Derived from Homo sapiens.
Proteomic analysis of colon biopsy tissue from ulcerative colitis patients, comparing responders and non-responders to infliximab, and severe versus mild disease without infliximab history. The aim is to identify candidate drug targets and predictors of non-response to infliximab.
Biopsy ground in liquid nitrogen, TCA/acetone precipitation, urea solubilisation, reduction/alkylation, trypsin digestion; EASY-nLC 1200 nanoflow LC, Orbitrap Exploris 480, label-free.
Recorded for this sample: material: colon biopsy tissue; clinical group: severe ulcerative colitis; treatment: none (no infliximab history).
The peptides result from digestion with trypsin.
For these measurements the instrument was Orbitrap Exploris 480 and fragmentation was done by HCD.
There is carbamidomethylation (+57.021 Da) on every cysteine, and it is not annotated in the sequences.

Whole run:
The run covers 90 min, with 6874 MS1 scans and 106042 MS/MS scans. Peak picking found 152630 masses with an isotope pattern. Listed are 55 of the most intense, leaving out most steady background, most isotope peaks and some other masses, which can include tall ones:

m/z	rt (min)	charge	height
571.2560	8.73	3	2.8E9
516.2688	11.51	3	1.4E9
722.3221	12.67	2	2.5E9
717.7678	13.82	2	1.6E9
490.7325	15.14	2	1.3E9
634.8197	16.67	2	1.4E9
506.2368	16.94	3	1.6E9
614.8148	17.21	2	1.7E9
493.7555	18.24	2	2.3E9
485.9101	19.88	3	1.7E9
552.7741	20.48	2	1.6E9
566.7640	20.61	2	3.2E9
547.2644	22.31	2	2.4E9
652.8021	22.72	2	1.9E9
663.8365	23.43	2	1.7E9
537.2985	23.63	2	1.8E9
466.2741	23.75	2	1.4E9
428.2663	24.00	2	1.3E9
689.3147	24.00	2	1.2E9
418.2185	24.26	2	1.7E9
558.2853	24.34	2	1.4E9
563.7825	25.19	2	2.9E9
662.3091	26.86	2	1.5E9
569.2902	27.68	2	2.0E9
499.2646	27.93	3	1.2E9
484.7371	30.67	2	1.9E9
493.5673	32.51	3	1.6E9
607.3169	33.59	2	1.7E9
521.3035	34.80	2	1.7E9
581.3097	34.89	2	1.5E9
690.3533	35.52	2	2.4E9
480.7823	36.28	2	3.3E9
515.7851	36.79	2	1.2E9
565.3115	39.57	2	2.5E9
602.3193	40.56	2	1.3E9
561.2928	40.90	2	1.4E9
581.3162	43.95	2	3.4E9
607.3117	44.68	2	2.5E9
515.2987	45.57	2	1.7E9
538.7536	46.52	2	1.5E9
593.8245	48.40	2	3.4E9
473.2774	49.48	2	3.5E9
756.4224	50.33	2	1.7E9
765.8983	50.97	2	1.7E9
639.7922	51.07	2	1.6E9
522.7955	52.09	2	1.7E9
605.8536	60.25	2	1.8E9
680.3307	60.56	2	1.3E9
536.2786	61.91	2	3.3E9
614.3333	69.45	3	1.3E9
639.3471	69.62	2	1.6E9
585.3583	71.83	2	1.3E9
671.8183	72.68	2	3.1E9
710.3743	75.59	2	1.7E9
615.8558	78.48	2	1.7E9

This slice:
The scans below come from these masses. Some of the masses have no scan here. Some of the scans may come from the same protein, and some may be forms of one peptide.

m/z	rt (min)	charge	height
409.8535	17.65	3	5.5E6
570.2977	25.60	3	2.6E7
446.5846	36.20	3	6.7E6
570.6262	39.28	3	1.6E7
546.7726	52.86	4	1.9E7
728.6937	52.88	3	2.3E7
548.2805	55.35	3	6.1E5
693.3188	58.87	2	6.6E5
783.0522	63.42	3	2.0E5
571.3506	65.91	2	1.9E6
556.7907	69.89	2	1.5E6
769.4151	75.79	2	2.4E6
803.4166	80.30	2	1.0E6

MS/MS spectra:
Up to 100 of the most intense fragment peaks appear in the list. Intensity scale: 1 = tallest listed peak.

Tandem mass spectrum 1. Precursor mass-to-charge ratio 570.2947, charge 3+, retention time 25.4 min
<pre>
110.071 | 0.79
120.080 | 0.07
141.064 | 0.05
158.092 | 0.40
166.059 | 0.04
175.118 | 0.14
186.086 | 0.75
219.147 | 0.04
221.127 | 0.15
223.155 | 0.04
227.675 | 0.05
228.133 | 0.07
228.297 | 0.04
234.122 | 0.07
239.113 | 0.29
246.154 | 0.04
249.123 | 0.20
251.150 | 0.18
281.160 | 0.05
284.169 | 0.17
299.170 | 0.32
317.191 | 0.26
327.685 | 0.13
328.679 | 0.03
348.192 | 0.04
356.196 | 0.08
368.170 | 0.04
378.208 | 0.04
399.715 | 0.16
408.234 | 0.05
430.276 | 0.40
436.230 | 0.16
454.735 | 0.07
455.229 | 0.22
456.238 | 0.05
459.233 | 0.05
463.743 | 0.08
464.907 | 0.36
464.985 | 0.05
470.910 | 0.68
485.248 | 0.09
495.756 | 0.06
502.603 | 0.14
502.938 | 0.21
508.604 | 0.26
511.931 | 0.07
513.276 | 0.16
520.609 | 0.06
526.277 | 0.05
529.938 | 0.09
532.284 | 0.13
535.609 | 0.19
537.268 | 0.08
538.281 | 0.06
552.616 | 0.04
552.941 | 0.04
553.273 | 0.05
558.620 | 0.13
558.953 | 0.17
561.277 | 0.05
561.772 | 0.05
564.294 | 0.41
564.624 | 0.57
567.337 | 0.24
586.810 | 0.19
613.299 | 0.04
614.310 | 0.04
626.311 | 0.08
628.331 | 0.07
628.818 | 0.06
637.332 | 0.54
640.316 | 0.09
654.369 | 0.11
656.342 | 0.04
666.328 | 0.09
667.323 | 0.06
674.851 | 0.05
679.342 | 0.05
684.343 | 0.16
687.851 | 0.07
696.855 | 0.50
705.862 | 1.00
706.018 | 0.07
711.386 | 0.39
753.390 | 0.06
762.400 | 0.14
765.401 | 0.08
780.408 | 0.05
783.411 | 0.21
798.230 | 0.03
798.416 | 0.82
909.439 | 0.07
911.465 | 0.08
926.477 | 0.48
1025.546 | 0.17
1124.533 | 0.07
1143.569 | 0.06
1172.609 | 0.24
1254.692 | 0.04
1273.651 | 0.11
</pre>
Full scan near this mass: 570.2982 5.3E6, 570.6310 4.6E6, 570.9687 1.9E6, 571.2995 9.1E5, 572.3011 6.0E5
Possible identities:
- NAIHTFVQSGSHLAAR, probability 90%
Protein: Catalase (CAT, P04040)
Assigned peaks:
y13 2+ 705.862
y8 798.416
H immonium 110.071
b2 186.086
y13 3+ 470.910
precursor-NH3 3+ 564.624
y12 2+ 637.332
b13 2+ 696.855
y9 926.477
precursor-H2O 3+ 564.294
y4 430.276
a2 158.092
y7 711.386
b3 299.170
int(HT) 239.113
y14 3+ 508.604
y3 317.191
y5 567.337
y11 1172.609
y9-NH3 2+ 455.229
b7 783.411
int(TF) 249.123
y11 2+ 586.810
int(IH) 251.150
y10 1025.546
y5 2+ 284.169
b4 436.230
b6 684.343
y8 2+ 399.715
y10 2+ 513.276
int(TF-CO) 221.127
y14 2+ 762.400
y1 175.118
y15 3+ 532.284
y6 2+ 327.685
y6 654.369
y12 1273.651
b6-H2O 666.328
b12 2+ 640.316
int(HTFV) 485.248
y9 2+ 463.743
b8 911.465
b5 537.268
b7-H2O 765.401
y7 2+ 356.196
int(VQ) 228.133
y12-H2O 2+ 628.331
b13-H2O 2+ 687.851
y9-H2O 2+ 454.735
y9-NH3 909.439
F immonium 120.080
b11-H2O 1124.533
y14-H2O 2+ 753.390
y12-NH3 2+ 628.818
b6-NH3 667.323
b8 2+ 456.238
a4 408.234
b3-H2O 281.160
y8-H2O 780.408
y2 246.154
int(TFV) 348.192
int(IH-CO) 223.155

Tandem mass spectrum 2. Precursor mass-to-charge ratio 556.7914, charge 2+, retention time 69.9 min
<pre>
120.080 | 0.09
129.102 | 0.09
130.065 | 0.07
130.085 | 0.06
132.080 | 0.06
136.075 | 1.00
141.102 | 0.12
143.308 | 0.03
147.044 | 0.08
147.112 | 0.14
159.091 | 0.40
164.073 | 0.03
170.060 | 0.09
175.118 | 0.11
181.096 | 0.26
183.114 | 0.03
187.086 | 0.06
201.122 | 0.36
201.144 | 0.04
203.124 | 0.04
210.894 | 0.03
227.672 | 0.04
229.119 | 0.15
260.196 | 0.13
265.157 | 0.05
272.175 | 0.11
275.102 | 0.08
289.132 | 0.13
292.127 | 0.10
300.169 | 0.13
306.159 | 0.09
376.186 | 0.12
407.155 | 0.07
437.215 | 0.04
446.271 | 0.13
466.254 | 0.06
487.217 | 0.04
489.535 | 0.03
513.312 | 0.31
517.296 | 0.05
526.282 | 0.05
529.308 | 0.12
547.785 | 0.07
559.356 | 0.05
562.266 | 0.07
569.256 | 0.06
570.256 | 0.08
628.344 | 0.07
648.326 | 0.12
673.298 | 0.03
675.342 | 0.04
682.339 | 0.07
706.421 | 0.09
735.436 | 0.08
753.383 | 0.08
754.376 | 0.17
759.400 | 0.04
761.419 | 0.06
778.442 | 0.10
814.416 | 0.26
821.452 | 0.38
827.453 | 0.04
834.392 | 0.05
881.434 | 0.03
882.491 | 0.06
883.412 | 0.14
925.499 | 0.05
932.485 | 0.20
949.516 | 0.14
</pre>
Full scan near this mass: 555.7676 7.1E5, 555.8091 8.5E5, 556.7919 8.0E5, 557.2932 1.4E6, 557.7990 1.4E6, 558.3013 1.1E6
Possible identities:
- YQDFLWLK, probability 99%
Protein: Sorting nexin-7 (SNX7, Q9UNH6)
Assigned peaks:
Y immonium 136.075
W immonium 159.091
y6 821.452
y7-NH3 932.485
y7 949.516
y1 147.112
int(LW) 300.169
y3 446.271
y2 260.196
int(DFL) 376.186
int(LW-CO) 272.175
b2 292.127
y5 706.421
F immonium 120.080
y1-H2O 129.102
b2-NH3 275.102
b3 407.155
int(DFLW) 562.266
precursor-H2O 2+ 547.785
y7-H2O 2+ 466.254
y1-NH3 130.085
y4 559.356

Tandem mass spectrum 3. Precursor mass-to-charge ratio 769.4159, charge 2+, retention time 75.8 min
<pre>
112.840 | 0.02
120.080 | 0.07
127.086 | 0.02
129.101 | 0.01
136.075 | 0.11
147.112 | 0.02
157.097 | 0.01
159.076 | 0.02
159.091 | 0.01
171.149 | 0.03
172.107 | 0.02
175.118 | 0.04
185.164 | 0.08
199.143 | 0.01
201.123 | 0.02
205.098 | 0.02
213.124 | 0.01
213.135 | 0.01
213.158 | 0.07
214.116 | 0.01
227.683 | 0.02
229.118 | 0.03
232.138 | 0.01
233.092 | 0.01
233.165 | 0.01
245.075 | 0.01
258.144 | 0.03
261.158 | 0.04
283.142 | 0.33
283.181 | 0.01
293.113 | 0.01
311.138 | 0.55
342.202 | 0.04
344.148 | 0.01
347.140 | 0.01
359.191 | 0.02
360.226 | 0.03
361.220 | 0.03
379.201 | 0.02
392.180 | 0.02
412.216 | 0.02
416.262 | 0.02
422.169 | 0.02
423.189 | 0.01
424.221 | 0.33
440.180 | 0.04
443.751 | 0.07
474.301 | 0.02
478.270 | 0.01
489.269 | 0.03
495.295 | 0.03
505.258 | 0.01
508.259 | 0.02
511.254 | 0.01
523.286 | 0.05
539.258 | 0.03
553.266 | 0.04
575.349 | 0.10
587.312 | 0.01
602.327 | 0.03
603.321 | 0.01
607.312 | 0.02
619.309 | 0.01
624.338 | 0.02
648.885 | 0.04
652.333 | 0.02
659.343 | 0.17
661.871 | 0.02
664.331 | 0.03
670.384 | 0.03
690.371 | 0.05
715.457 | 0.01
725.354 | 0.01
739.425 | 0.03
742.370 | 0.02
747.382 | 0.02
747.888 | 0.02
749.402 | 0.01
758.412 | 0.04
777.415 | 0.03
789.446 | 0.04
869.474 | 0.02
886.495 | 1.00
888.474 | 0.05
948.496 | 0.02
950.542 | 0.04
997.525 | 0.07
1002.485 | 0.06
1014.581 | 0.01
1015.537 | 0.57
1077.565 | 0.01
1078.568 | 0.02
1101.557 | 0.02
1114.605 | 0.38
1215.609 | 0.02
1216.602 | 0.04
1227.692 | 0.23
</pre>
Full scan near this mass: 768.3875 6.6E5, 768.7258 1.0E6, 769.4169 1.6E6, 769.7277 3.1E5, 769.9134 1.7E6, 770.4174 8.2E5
Possible identities:
- YFLVEPVDTLSVR, probability 99%
Protein: Neogenin (NEO1, Q92859)
Assigned peaks:
y8 886.495
y9 1015.537
b2 311.138
y10 1114.605
b3 424.221
a2 283.142
y11 1227.692
Y immonium 136.075
y5 575.349
int(LV-CO) 185.164
y9-H2O 997.525
y8 2+ 443.751
int(LV) 213.158
F immonium 120.080
b4 523.286
y6 690.371
y1 175.118
int(LVE) 342.202
int(FL) 261.158
y7 789.446
a4 495.295
y3 361.220
int(FLV) 360.226
int(VE) 229.118
int(FLVE) 489.269
int(LS) 201.123
a5 624.338
y4 474.301
b5 652.333
y8-NH3 869.474
int(FL-CO) 233.165

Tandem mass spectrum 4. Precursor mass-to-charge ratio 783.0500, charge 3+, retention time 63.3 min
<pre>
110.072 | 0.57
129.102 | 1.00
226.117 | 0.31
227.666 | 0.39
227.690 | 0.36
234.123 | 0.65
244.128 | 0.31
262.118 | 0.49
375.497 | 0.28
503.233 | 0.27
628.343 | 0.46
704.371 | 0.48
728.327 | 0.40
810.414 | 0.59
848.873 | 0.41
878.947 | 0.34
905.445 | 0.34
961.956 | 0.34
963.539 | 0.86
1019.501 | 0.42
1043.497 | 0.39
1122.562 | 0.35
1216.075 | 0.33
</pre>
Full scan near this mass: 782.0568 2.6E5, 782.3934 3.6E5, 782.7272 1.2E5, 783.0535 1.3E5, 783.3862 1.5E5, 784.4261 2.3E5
Possible identities:
- NFTEVHPDYGSHIQALLDKY, probability 90%
Protein: Catalase (CAT, P04040)
Assigned peaks:
y8 963.539
a2 234.123
y14 2+ 810.414
H immonium 110.072
b2 262.118
y12 2+ 704.371
b18 2+ 1019.501
b15 2+ 848.873
b6 728.327
y18 2+ 1043.497
b17 2+ 961.956
y15 2+ 878.947
b16 2+ 905.445
int(DK) 244.128

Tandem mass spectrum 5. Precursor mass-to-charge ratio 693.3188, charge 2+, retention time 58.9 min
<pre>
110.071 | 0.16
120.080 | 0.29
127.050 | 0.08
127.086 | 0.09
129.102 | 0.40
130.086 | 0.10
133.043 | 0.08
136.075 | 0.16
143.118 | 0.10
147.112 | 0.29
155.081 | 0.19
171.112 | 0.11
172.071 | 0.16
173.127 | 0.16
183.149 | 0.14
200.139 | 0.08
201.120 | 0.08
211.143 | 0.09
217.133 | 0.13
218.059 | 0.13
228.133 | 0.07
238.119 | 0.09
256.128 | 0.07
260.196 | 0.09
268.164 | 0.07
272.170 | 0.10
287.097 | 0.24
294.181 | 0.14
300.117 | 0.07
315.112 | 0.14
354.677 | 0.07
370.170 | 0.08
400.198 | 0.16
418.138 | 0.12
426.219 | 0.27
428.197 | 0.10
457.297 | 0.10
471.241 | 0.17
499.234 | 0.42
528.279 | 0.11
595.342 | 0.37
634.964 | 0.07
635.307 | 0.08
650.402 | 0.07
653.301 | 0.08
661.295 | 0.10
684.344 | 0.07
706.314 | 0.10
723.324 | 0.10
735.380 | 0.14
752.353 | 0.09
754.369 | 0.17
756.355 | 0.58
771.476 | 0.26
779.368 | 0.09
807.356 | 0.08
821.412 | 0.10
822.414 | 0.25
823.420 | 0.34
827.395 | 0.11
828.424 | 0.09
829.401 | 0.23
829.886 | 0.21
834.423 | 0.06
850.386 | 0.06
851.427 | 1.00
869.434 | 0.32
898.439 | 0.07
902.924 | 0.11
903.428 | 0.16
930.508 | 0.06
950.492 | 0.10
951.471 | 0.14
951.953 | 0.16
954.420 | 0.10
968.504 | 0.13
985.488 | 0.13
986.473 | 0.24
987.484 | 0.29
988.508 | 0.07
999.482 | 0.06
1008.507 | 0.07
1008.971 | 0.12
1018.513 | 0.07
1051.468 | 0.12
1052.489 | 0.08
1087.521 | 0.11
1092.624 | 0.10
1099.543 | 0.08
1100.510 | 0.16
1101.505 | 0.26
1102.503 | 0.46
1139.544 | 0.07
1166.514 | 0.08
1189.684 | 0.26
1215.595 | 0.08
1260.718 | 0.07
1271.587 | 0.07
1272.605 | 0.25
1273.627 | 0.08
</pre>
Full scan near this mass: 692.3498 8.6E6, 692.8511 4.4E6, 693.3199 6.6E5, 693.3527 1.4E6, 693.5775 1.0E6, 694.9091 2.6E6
Possible identities:
- NGDMVIPSDYFK, probability 99%
Protein: Neogenin (NEO1, Q92859)
Assigned peaks:
y7-H2O 851.427
y6 756.355
y1-H2O 129.102
y7 869.434
F immonium 120.080
y1 147.112
y7-H2O 2+ 426.219
b3 287.097
b2 172.071
Y immonium 136.075
y8-NH3 951.471
y2 294.181
y8 968.504
b4 418.138
y1-NH3 130.086
y8-H2O 950.492
y6-NH3 2+ 370.170
y9 1099.543
int(PSD) 300.117
y11 1271.587

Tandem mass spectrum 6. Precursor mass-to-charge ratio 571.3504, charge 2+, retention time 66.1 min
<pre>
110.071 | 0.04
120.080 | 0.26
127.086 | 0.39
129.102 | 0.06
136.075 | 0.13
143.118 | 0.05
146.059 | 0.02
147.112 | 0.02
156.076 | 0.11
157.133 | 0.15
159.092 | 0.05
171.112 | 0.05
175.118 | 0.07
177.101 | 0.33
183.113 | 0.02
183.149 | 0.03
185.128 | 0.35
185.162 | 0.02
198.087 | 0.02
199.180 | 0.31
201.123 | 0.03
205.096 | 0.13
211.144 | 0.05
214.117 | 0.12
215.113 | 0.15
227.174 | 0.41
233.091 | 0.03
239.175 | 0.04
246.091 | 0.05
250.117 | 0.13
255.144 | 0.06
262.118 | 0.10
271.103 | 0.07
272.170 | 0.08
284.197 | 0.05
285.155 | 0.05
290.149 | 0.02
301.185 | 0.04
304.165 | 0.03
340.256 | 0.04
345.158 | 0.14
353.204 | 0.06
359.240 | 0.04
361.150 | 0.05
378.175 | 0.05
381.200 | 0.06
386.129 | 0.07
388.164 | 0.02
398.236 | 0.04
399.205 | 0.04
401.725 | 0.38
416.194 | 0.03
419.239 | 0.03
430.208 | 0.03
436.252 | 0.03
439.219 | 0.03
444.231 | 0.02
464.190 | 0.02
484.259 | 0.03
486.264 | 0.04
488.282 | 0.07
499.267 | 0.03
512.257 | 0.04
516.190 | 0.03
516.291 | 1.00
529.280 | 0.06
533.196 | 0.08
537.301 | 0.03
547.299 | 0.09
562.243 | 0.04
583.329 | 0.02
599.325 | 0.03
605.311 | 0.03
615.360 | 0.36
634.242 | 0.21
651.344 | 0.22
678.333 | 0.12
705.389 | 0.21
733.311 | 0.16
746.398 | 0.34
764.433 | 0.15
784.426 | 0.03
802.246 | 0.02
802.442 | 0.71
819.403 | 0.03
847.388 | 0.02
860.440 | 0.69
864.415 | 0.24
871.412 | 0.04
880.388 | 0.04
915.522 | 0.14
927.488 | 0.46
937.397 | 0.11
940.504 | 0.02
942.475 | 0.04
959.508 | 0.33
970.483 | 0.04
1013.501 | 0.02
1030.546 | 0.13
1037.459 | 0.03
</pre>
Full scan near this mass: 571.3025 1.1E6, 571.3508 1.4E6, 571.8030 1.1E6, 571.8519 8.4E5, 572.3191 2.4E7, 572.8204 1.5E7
Possible identities:
- LIIPPALGYGK, probability 99%
Protein: Peptidyl-prolyl cis-trans isomerase FKBP14 (FKBP14, Q9NWM8)
Assigned peaks:
y8 802.442
b2 227.174
y8 2+ 401.725
a2 199.180
y7 705.389
y9 915.522
Y immonium 136.075
y1-H2O 129.102
b3 340.256
int(PPALG) 436.252
y5 537.301
y1 147.112

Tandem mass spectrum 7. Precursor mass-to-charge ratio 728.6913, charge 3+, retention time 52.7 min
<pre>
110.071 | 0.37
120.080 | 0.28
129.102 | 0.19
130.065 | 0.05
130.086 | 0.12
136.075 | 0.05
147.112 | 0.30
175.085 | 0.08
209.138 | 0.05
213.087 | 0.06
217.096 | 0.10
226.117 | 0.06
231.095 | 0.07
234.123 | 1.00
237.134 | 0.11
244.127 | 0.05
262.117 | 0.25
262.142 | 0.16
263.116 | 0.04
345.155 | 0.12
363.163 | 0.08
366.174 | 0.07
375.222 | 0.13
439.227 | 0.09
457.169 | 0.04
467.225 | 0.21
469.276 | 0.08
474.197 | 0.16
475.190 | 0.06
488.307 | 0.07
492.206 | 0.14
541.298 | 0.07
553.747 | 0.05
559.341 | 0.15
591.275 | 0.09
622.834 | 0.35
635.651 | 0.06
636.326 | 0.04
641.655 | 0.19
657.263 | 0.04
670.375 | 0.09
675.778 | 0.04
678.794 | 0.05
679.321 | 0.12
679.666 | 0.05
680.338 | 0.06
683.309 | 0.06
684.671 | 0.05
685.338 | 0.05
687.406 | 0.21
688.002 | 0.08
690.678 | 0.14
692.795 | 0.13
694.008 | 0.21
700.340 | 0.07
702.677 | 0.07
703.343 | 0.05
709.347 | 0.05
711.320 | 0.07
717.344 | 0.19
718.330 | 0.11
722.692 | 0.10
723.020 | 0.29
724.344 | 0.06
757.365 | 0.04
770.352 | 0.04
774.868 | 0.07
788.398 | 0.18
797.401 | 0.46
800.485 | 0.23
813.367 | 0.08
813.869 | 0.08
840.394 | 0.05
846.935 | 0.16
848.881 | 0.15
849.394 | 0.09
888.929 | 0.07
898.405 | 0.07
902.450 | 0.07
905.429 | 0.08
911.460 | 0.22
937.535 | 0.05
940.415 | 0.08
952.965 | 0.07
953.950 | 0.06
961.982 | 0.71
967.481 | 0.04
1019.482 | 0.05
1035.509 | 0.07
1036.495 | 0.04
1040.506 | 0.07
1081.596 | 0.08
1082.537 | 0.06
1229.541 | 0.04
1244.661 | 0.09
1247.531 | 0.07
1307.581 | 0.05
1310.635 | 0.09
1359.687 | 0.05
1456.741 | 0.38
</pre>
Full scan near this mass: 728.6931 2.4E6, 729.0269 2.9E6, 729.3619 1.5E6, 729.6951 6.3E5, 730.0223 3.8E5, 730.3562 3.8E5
Compared with scan 4, this peptide measures about 163.08 Da lighter. Shared peaks include that scan's b2, b15 2+, b16 2+ and b18 2+. Moved by the same mass, divided by the ion's charge: scan 4's y12 2+ to 622.834 (y11 2+ here), y15 2+ to 797.401 (y14 2+ here).
Possible identities:
- NFTEVHPDYGSHIQALLDK, probability 99%
Protein: Catalase (CAT, P04040)
Assigned peaks:
a2 234.123
b17 2+ 961.982
y14 2+ 797.401
y13 1456.741
H immonium 110.071
y11 2+ 622.834
y1 147.112
precursor-NH3 3+ 723.020
F immonium 120.080
b2 262.117
y7 800.485
y16 2+ 911.460
int(TEVH) 467.225
y6 687.406
y17 3+ 641.655
y1-H2O 129.102
y14-H2O 2+ 788.398
y2 262.142
y15 2+ 846.935
b4-H2O 474.197
b15 2+ 848.881
y5 559.341
b4 492.206
y18 3+ 690.678
b12 2+ 692.795
y3 375.222
y1-NH3 130.086
b3-H2O 345.155
int(VH) 237.134
precursor-H2O 3+ 722.692
b5 591.275
y6-NH3 670.375
y11 1244.661
b16 2+ 905.429
b3 363.163
b14 2+ M+1 813.869
y10 1081.596
b8 940.415
y8 2+ 469.276
b14 2+ 813.367
int(TE) 231.095
y18 2+ 1035.509
y16-H2O 2+ 902.450
y4 488.307
int(EVH) 366.174
b17-H2O 2+ 952.965
b11 1247.531
b6-NH3 711.320
y10 2+ 541.298
y12 2+ 680.338
int(PD) 213.087
y8 937.535
y12 1359.687
Y immonium 136.075
b18 2+ 1019.482
y2-H2O 244.127
int(VH-CO) 209.138
int(PDYGSH) 657.263

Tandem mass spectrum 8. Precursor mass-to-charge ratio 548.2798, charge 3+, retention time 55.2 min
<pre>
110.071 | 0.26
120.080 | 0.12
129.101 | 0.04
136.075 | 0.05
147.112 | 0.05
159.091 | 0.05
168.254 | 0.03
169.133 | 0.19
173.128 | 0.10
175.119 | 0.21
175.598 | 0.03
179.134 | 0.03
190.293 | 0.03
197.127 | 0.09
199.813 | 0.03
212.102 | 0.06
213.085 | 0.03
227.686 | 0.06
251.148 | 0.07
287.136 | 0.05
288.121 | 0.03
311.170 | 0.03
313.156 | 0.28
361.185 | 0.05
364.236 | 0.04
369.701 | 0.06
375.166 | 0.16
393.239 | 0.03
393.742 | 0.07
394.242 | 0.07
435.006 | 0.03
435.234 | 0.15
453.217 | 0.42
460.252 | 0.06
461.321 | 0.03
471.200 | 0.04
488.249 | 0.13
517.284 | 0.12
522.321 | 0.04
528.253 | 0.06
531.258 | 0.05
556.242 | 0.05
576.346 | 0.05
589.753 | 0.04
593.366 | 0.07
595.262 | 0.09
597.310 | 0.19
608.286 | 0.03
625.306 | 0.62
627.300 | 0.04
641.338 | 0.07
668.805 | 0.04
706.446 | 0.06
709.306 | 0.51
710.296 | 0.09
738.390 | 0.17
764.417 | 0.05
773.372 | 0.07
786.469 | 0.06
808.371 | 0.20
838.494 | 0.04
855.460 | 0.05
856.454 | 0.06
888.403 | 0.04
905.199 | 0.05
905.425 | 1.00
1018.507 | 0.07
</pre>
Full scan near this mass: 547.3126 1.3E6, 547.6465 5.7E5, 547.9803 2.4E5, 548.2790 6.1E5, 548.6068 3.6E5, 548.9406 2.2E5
Possible identities:
- PNYLHIPVNCPYR, probability 90%
Protein: Catalase (CAT, P04040)
Assigned peaks:
y7 905.425
b5 625.306
y5 709.306
y7 2+ 453.217
b5 2+ 313.156
H immonium 110.071
y1 175.119
y6 808.371
a5 597.310
int(PV-CO) 169.133
b6 738.390
b3 375.166
y3 435.234
b4 488.249
int(PV) 197.127
y4 595.262
y8 1018.507
int(LH) 251.148
b6 2+ 369.701
b2 212.102
a4 460.252
int(NYLH) 528.253
b6-NH3 2+ 361.185
Y immonium 136.075
y7-NH3 888.403
int(PVNC) 471.200
int(LHI) 364.236
b5-NH3 608.286
int(PVN) 311.170

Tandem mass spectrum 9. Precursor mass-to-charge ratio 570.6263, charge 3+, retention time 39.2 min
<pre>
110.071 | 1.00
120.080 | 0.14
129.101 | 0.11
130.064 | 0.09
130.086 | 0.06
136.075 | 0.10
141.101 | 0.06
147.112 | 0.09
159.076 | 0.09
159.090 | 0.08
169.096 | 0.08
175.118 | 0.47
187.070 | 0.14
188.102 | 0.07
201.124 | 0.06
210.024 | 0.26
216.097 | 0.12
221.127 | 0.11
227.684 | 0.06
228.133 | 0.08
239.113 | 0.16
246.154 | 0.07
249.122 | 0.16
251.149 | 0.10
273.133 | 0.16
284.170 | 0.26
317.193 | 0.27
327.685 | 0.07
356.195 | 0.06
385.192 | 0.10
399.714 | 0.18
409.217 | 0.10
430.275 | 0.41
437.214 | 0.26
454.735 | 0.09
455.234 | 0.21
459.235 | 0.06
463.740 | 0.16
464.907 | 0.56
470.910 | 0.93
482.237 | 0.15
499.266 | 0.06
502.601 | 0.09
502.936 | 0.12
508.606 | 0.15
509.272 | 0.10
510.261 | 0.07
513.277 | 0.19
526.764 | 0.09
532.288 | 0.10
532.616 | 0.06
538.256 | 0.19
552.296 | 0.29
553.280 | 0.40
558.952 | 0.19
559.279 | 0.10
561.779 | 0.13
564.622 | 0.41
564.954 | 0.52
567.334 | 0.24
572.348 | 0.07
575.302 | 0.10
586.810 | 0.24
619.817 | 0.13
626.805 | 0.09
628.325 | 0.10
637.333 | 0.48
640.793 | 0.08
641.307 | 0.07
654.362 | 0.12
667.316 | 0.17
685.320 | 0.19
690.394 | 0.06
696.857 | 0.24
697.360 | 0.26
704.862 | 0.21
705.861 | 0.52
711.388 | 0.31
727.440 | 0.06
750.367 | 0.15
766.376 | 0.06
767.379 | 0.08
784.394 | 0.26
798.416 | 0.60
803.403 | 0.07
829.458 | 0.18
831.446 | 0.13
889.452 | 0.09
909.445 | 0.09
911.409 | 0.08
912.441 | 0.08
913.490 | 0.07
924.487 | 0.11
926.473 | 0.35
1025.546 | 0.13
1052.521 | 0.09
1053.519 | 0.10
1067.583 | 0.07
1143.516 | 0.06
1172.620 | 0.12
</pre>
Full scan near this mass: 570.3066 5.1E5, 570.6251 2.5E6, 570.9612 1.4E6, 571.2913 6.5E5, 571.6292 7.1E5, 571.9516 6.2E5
Relative to scan 1, this peptide measures about 0.99 Da heavier. The peaks in common include that scan's y10, y10 2+, y11, y11 2+, y12 2+, y13 2+, y13 3+ and y14 3+. Moved by the same mass: that scan's b4 to 437.214, b5 to 538.256, b7 to 784.394, b8 to 912.441.
Possible identities:
- N(+0.98)AIHTFVQSGSHLAAR, probability 98%
Protein: Catalase (CAT, P04040)
Assigned peaks:
H immonium 110.071
y13 3+ 470.910
y8 798.416
precursor-NH3 3+ 564.954
y13 2+ 705.861
y12 2+ 637.333
y1 175.118
y4 430.275
precursor-H2O 3+ 564.622
y9 926.473
y7 711.388
y3 317.193
y13-NH3 2+ 697.360
y5 2+ 284.170
b4 437.214
b7 784.394
y13-H2O 2+ 696.857
y5 567.334
y11 2+ 586.810
y9-NH3 2+ 455.234
b6 685.320
b5 538.256
y10 2+ 513.277
y8 2+ 399.714
b6-H2O 667.316
int(HT) 239.113
int(TF) 249.122
y9 2+ 463.740
y14 3+ 508.606
F immonium 120.080
b2 187.070
y10 1025.546
y11 1172.620
y6 654.362
int(QS) 216.097
int(TF-CO) 221.127
y12-H2O 2+ 628.325
int(IH) 251.149
a4 409.217
a2 159.076
y9-NH3 909.445
y9-H2O 2+ 454.735
int(VQ) 228.133
b8 912.441
b7-NH3 767.379
b12 2+ 640.793
y2 246.154
int(QS-CO) 188.102
y6 2+ 327.685
a5 510.261
int(IHTF) 499.266
b11 1143.516
b7-H2O 766.376
y7 2+ 356.195

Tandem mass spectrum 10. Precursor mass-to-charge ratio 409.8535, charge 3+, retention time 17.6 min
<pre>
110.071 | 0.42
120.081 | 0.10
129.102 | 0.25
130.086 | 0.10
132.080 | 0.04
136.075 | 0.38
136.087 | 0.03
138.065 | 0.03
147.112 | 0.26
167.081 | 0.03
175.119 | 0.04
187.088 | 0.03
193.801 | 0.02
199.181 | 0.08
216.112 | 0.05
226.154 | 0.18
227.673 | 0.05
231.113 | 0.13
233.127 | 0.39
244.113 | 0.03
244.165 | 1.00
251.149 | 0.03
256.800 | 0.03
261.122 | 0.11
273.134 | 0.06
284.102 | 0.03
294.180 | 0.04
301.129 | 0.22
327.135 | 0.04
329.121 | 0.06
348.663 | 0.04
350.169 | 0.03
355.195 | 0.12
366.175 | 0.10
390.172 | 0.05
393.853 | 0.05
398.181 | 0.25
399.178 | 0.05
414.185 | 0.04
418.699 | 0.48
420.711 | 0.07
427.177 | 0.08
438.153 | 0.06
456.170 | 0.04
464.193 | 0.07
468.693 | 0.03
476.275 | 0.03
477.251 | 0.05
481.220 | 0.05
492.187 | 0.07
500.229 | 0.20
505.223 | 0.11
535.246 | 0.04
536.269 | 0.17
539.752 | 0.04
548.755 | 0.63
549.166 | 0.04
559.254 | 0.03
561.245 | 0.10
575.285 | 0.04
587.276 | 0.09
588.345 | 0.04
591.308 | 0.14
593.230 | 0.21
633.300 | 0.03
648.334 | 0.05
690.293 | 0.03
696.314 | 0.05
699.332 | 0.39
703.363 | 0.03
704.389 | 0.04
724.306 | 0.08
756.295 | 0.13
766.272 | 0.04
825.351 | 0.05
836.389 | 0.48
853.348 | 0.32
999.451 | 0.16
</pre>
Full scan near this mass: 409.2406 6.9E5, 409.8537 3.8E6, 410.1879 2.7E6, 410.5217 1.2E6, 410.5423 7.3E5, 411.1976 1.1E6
Possible identities:
- MPYHYYEPK, probability 99%
Protein: Alpha-N-acetylgalactosaminide alpha-2,6-sialyltransferase 6 (ST6GALNAC6, Q969X2)
Assigned peaks:
y2 244.165
y8 2+ 548.755
y6 2+ 418.699
y6 836.389
H immonium 110.071
int(PY-CO) 233.127
y5 699.332
Y immonium 136.075
int(PYHYYE) 853.348
y1 147.112
y1-H2O 129.102
int(PYH) 398.181
int(YH) 301.129
int(HYYE) 593.230
y7 2+ 500.229
y2-H2O 226.154
y4 536.269
y7 999.451
y3-H2O 355.195
int(PY) 261.122
int(PYHY) 561.245
y8 3+ 366.175
y1-NH3 130.086
int(PYHYY) 724.306
int(YHY) 464.193
int(YH-CO) 273.134
int(YY) 327.135
y8-H2O 2+ 539.752
y5 2+ 350.169

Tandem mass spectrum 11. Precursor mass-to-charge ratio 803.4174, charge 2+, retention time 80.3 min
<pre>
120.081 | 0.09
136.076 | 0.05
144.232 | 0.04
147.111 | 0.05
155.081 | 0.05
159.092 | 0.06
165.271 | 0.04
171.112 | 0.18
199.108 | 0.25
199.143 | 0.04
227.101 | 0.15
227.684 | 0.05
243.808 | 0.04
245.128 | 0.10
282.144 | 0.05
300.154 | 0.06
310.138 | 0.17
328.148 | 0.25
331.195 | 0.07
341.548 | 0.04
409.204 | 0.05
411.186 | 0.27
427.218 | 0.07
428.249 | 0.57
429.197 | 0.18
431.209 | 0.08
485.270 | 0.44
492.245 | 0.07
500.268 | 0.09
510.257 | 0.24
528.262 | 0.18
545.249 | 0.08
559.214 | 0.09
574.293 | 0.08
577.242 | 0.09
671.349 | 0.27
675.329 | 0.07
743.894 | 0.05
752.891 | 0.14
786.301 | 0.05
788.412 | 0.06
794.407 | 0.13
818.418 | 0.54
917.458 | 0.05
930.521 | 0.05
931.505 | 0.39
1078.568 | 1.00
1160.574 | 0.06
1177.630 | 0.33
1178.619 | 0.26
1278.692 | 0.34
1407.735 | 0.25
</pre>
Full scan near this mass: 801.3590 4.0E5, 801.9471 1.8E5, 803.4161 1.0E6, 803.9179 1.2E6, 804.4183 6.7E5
Possible identities:
- TPETVFIFWGPPSK, probability 99%
Protein: Alpha-N-acetylgalactosaminide alpha-2,6-sialyltransferase 6 (ST6GALNAC6, Q969X2)
Assigned peaks:
y9 1078.568
y4 428.249
y7 818.418
y5 485.270
y8 931.505
y11 1278.692
y10 1177.630
y6 671.349
b4-H2O 411.186
y12 1407.735
b3 328.148
b2 199.108
b5-H2O 510.257
b4 429.197
a2 171.112
b5 528.262
b3-H2O 310.138
int(PE) 227.101
y13 2+ 752.891
precursor-H2O 2+ 794.407
F immonium 120.081
a5 500.268
b6 675.329
int(PETV) 427.218
y3 331.195
W immonium 159.092
b7 788.412
a3 300.154
b10-H2O 1160.574
int(GP) 155.081
y13-H2O 2+ 743.894
y1 147.111
int(PPS) 282.144

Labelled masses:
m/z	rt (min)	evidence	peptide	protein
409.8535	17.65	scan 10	MPYHYYEPK	ST6GALNAC6
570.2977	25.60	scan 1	NAIHTFVQSGSHLAAR	CAT
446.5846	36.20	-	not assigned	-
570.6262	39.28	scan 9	N(+0.98)AIHTFVQSGSHLAAR	CAT
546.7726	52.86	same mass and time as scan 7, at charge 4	NFTEVHPDYGSHIQALLDK	CAT
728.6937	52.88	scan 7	NFTEVHPDYGSHIQALLDK	CAT
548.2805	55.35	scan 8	PNYLHIPVNCPYR	CAT
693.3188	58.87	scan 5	NGDMVIPSDYFK	NEO1
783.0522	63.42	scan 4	NFTEVHPDYGSHIQALLDKY	CAT
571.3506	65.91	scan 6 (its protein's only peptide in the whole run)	LIIPPALGYGK	FKBP14 (rests on one peptide)
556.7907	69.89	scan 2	YQDFLWLK	SNX7
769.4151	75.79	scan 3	YFLVEPVDTLSVR	NEO1
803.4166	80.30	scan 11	TPETVFIFWGPPSK	ST6GALNAC6

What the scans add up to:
- Scans 1, 4, 7, 8 and 9: 4 peptides of Catalase (CAT, P04040). These scans cover residues 368-380, 481-500 and 507-522 of its 527 residues.
- Scans 3 and 5: 2 peptides of Neogenin (NEO1, Q92859). These scans cover residues 54-66 and 377-388 of its 1461 residues.
- Scans 10 and 11: 2 peptides of Alpha-N-acetylgalactosaminide alpha-2,6-sialyltransferase 6 (ST6GALNAC6, Q969X2). These scans cover residues 175-188 and 279-287 of its 333 residues.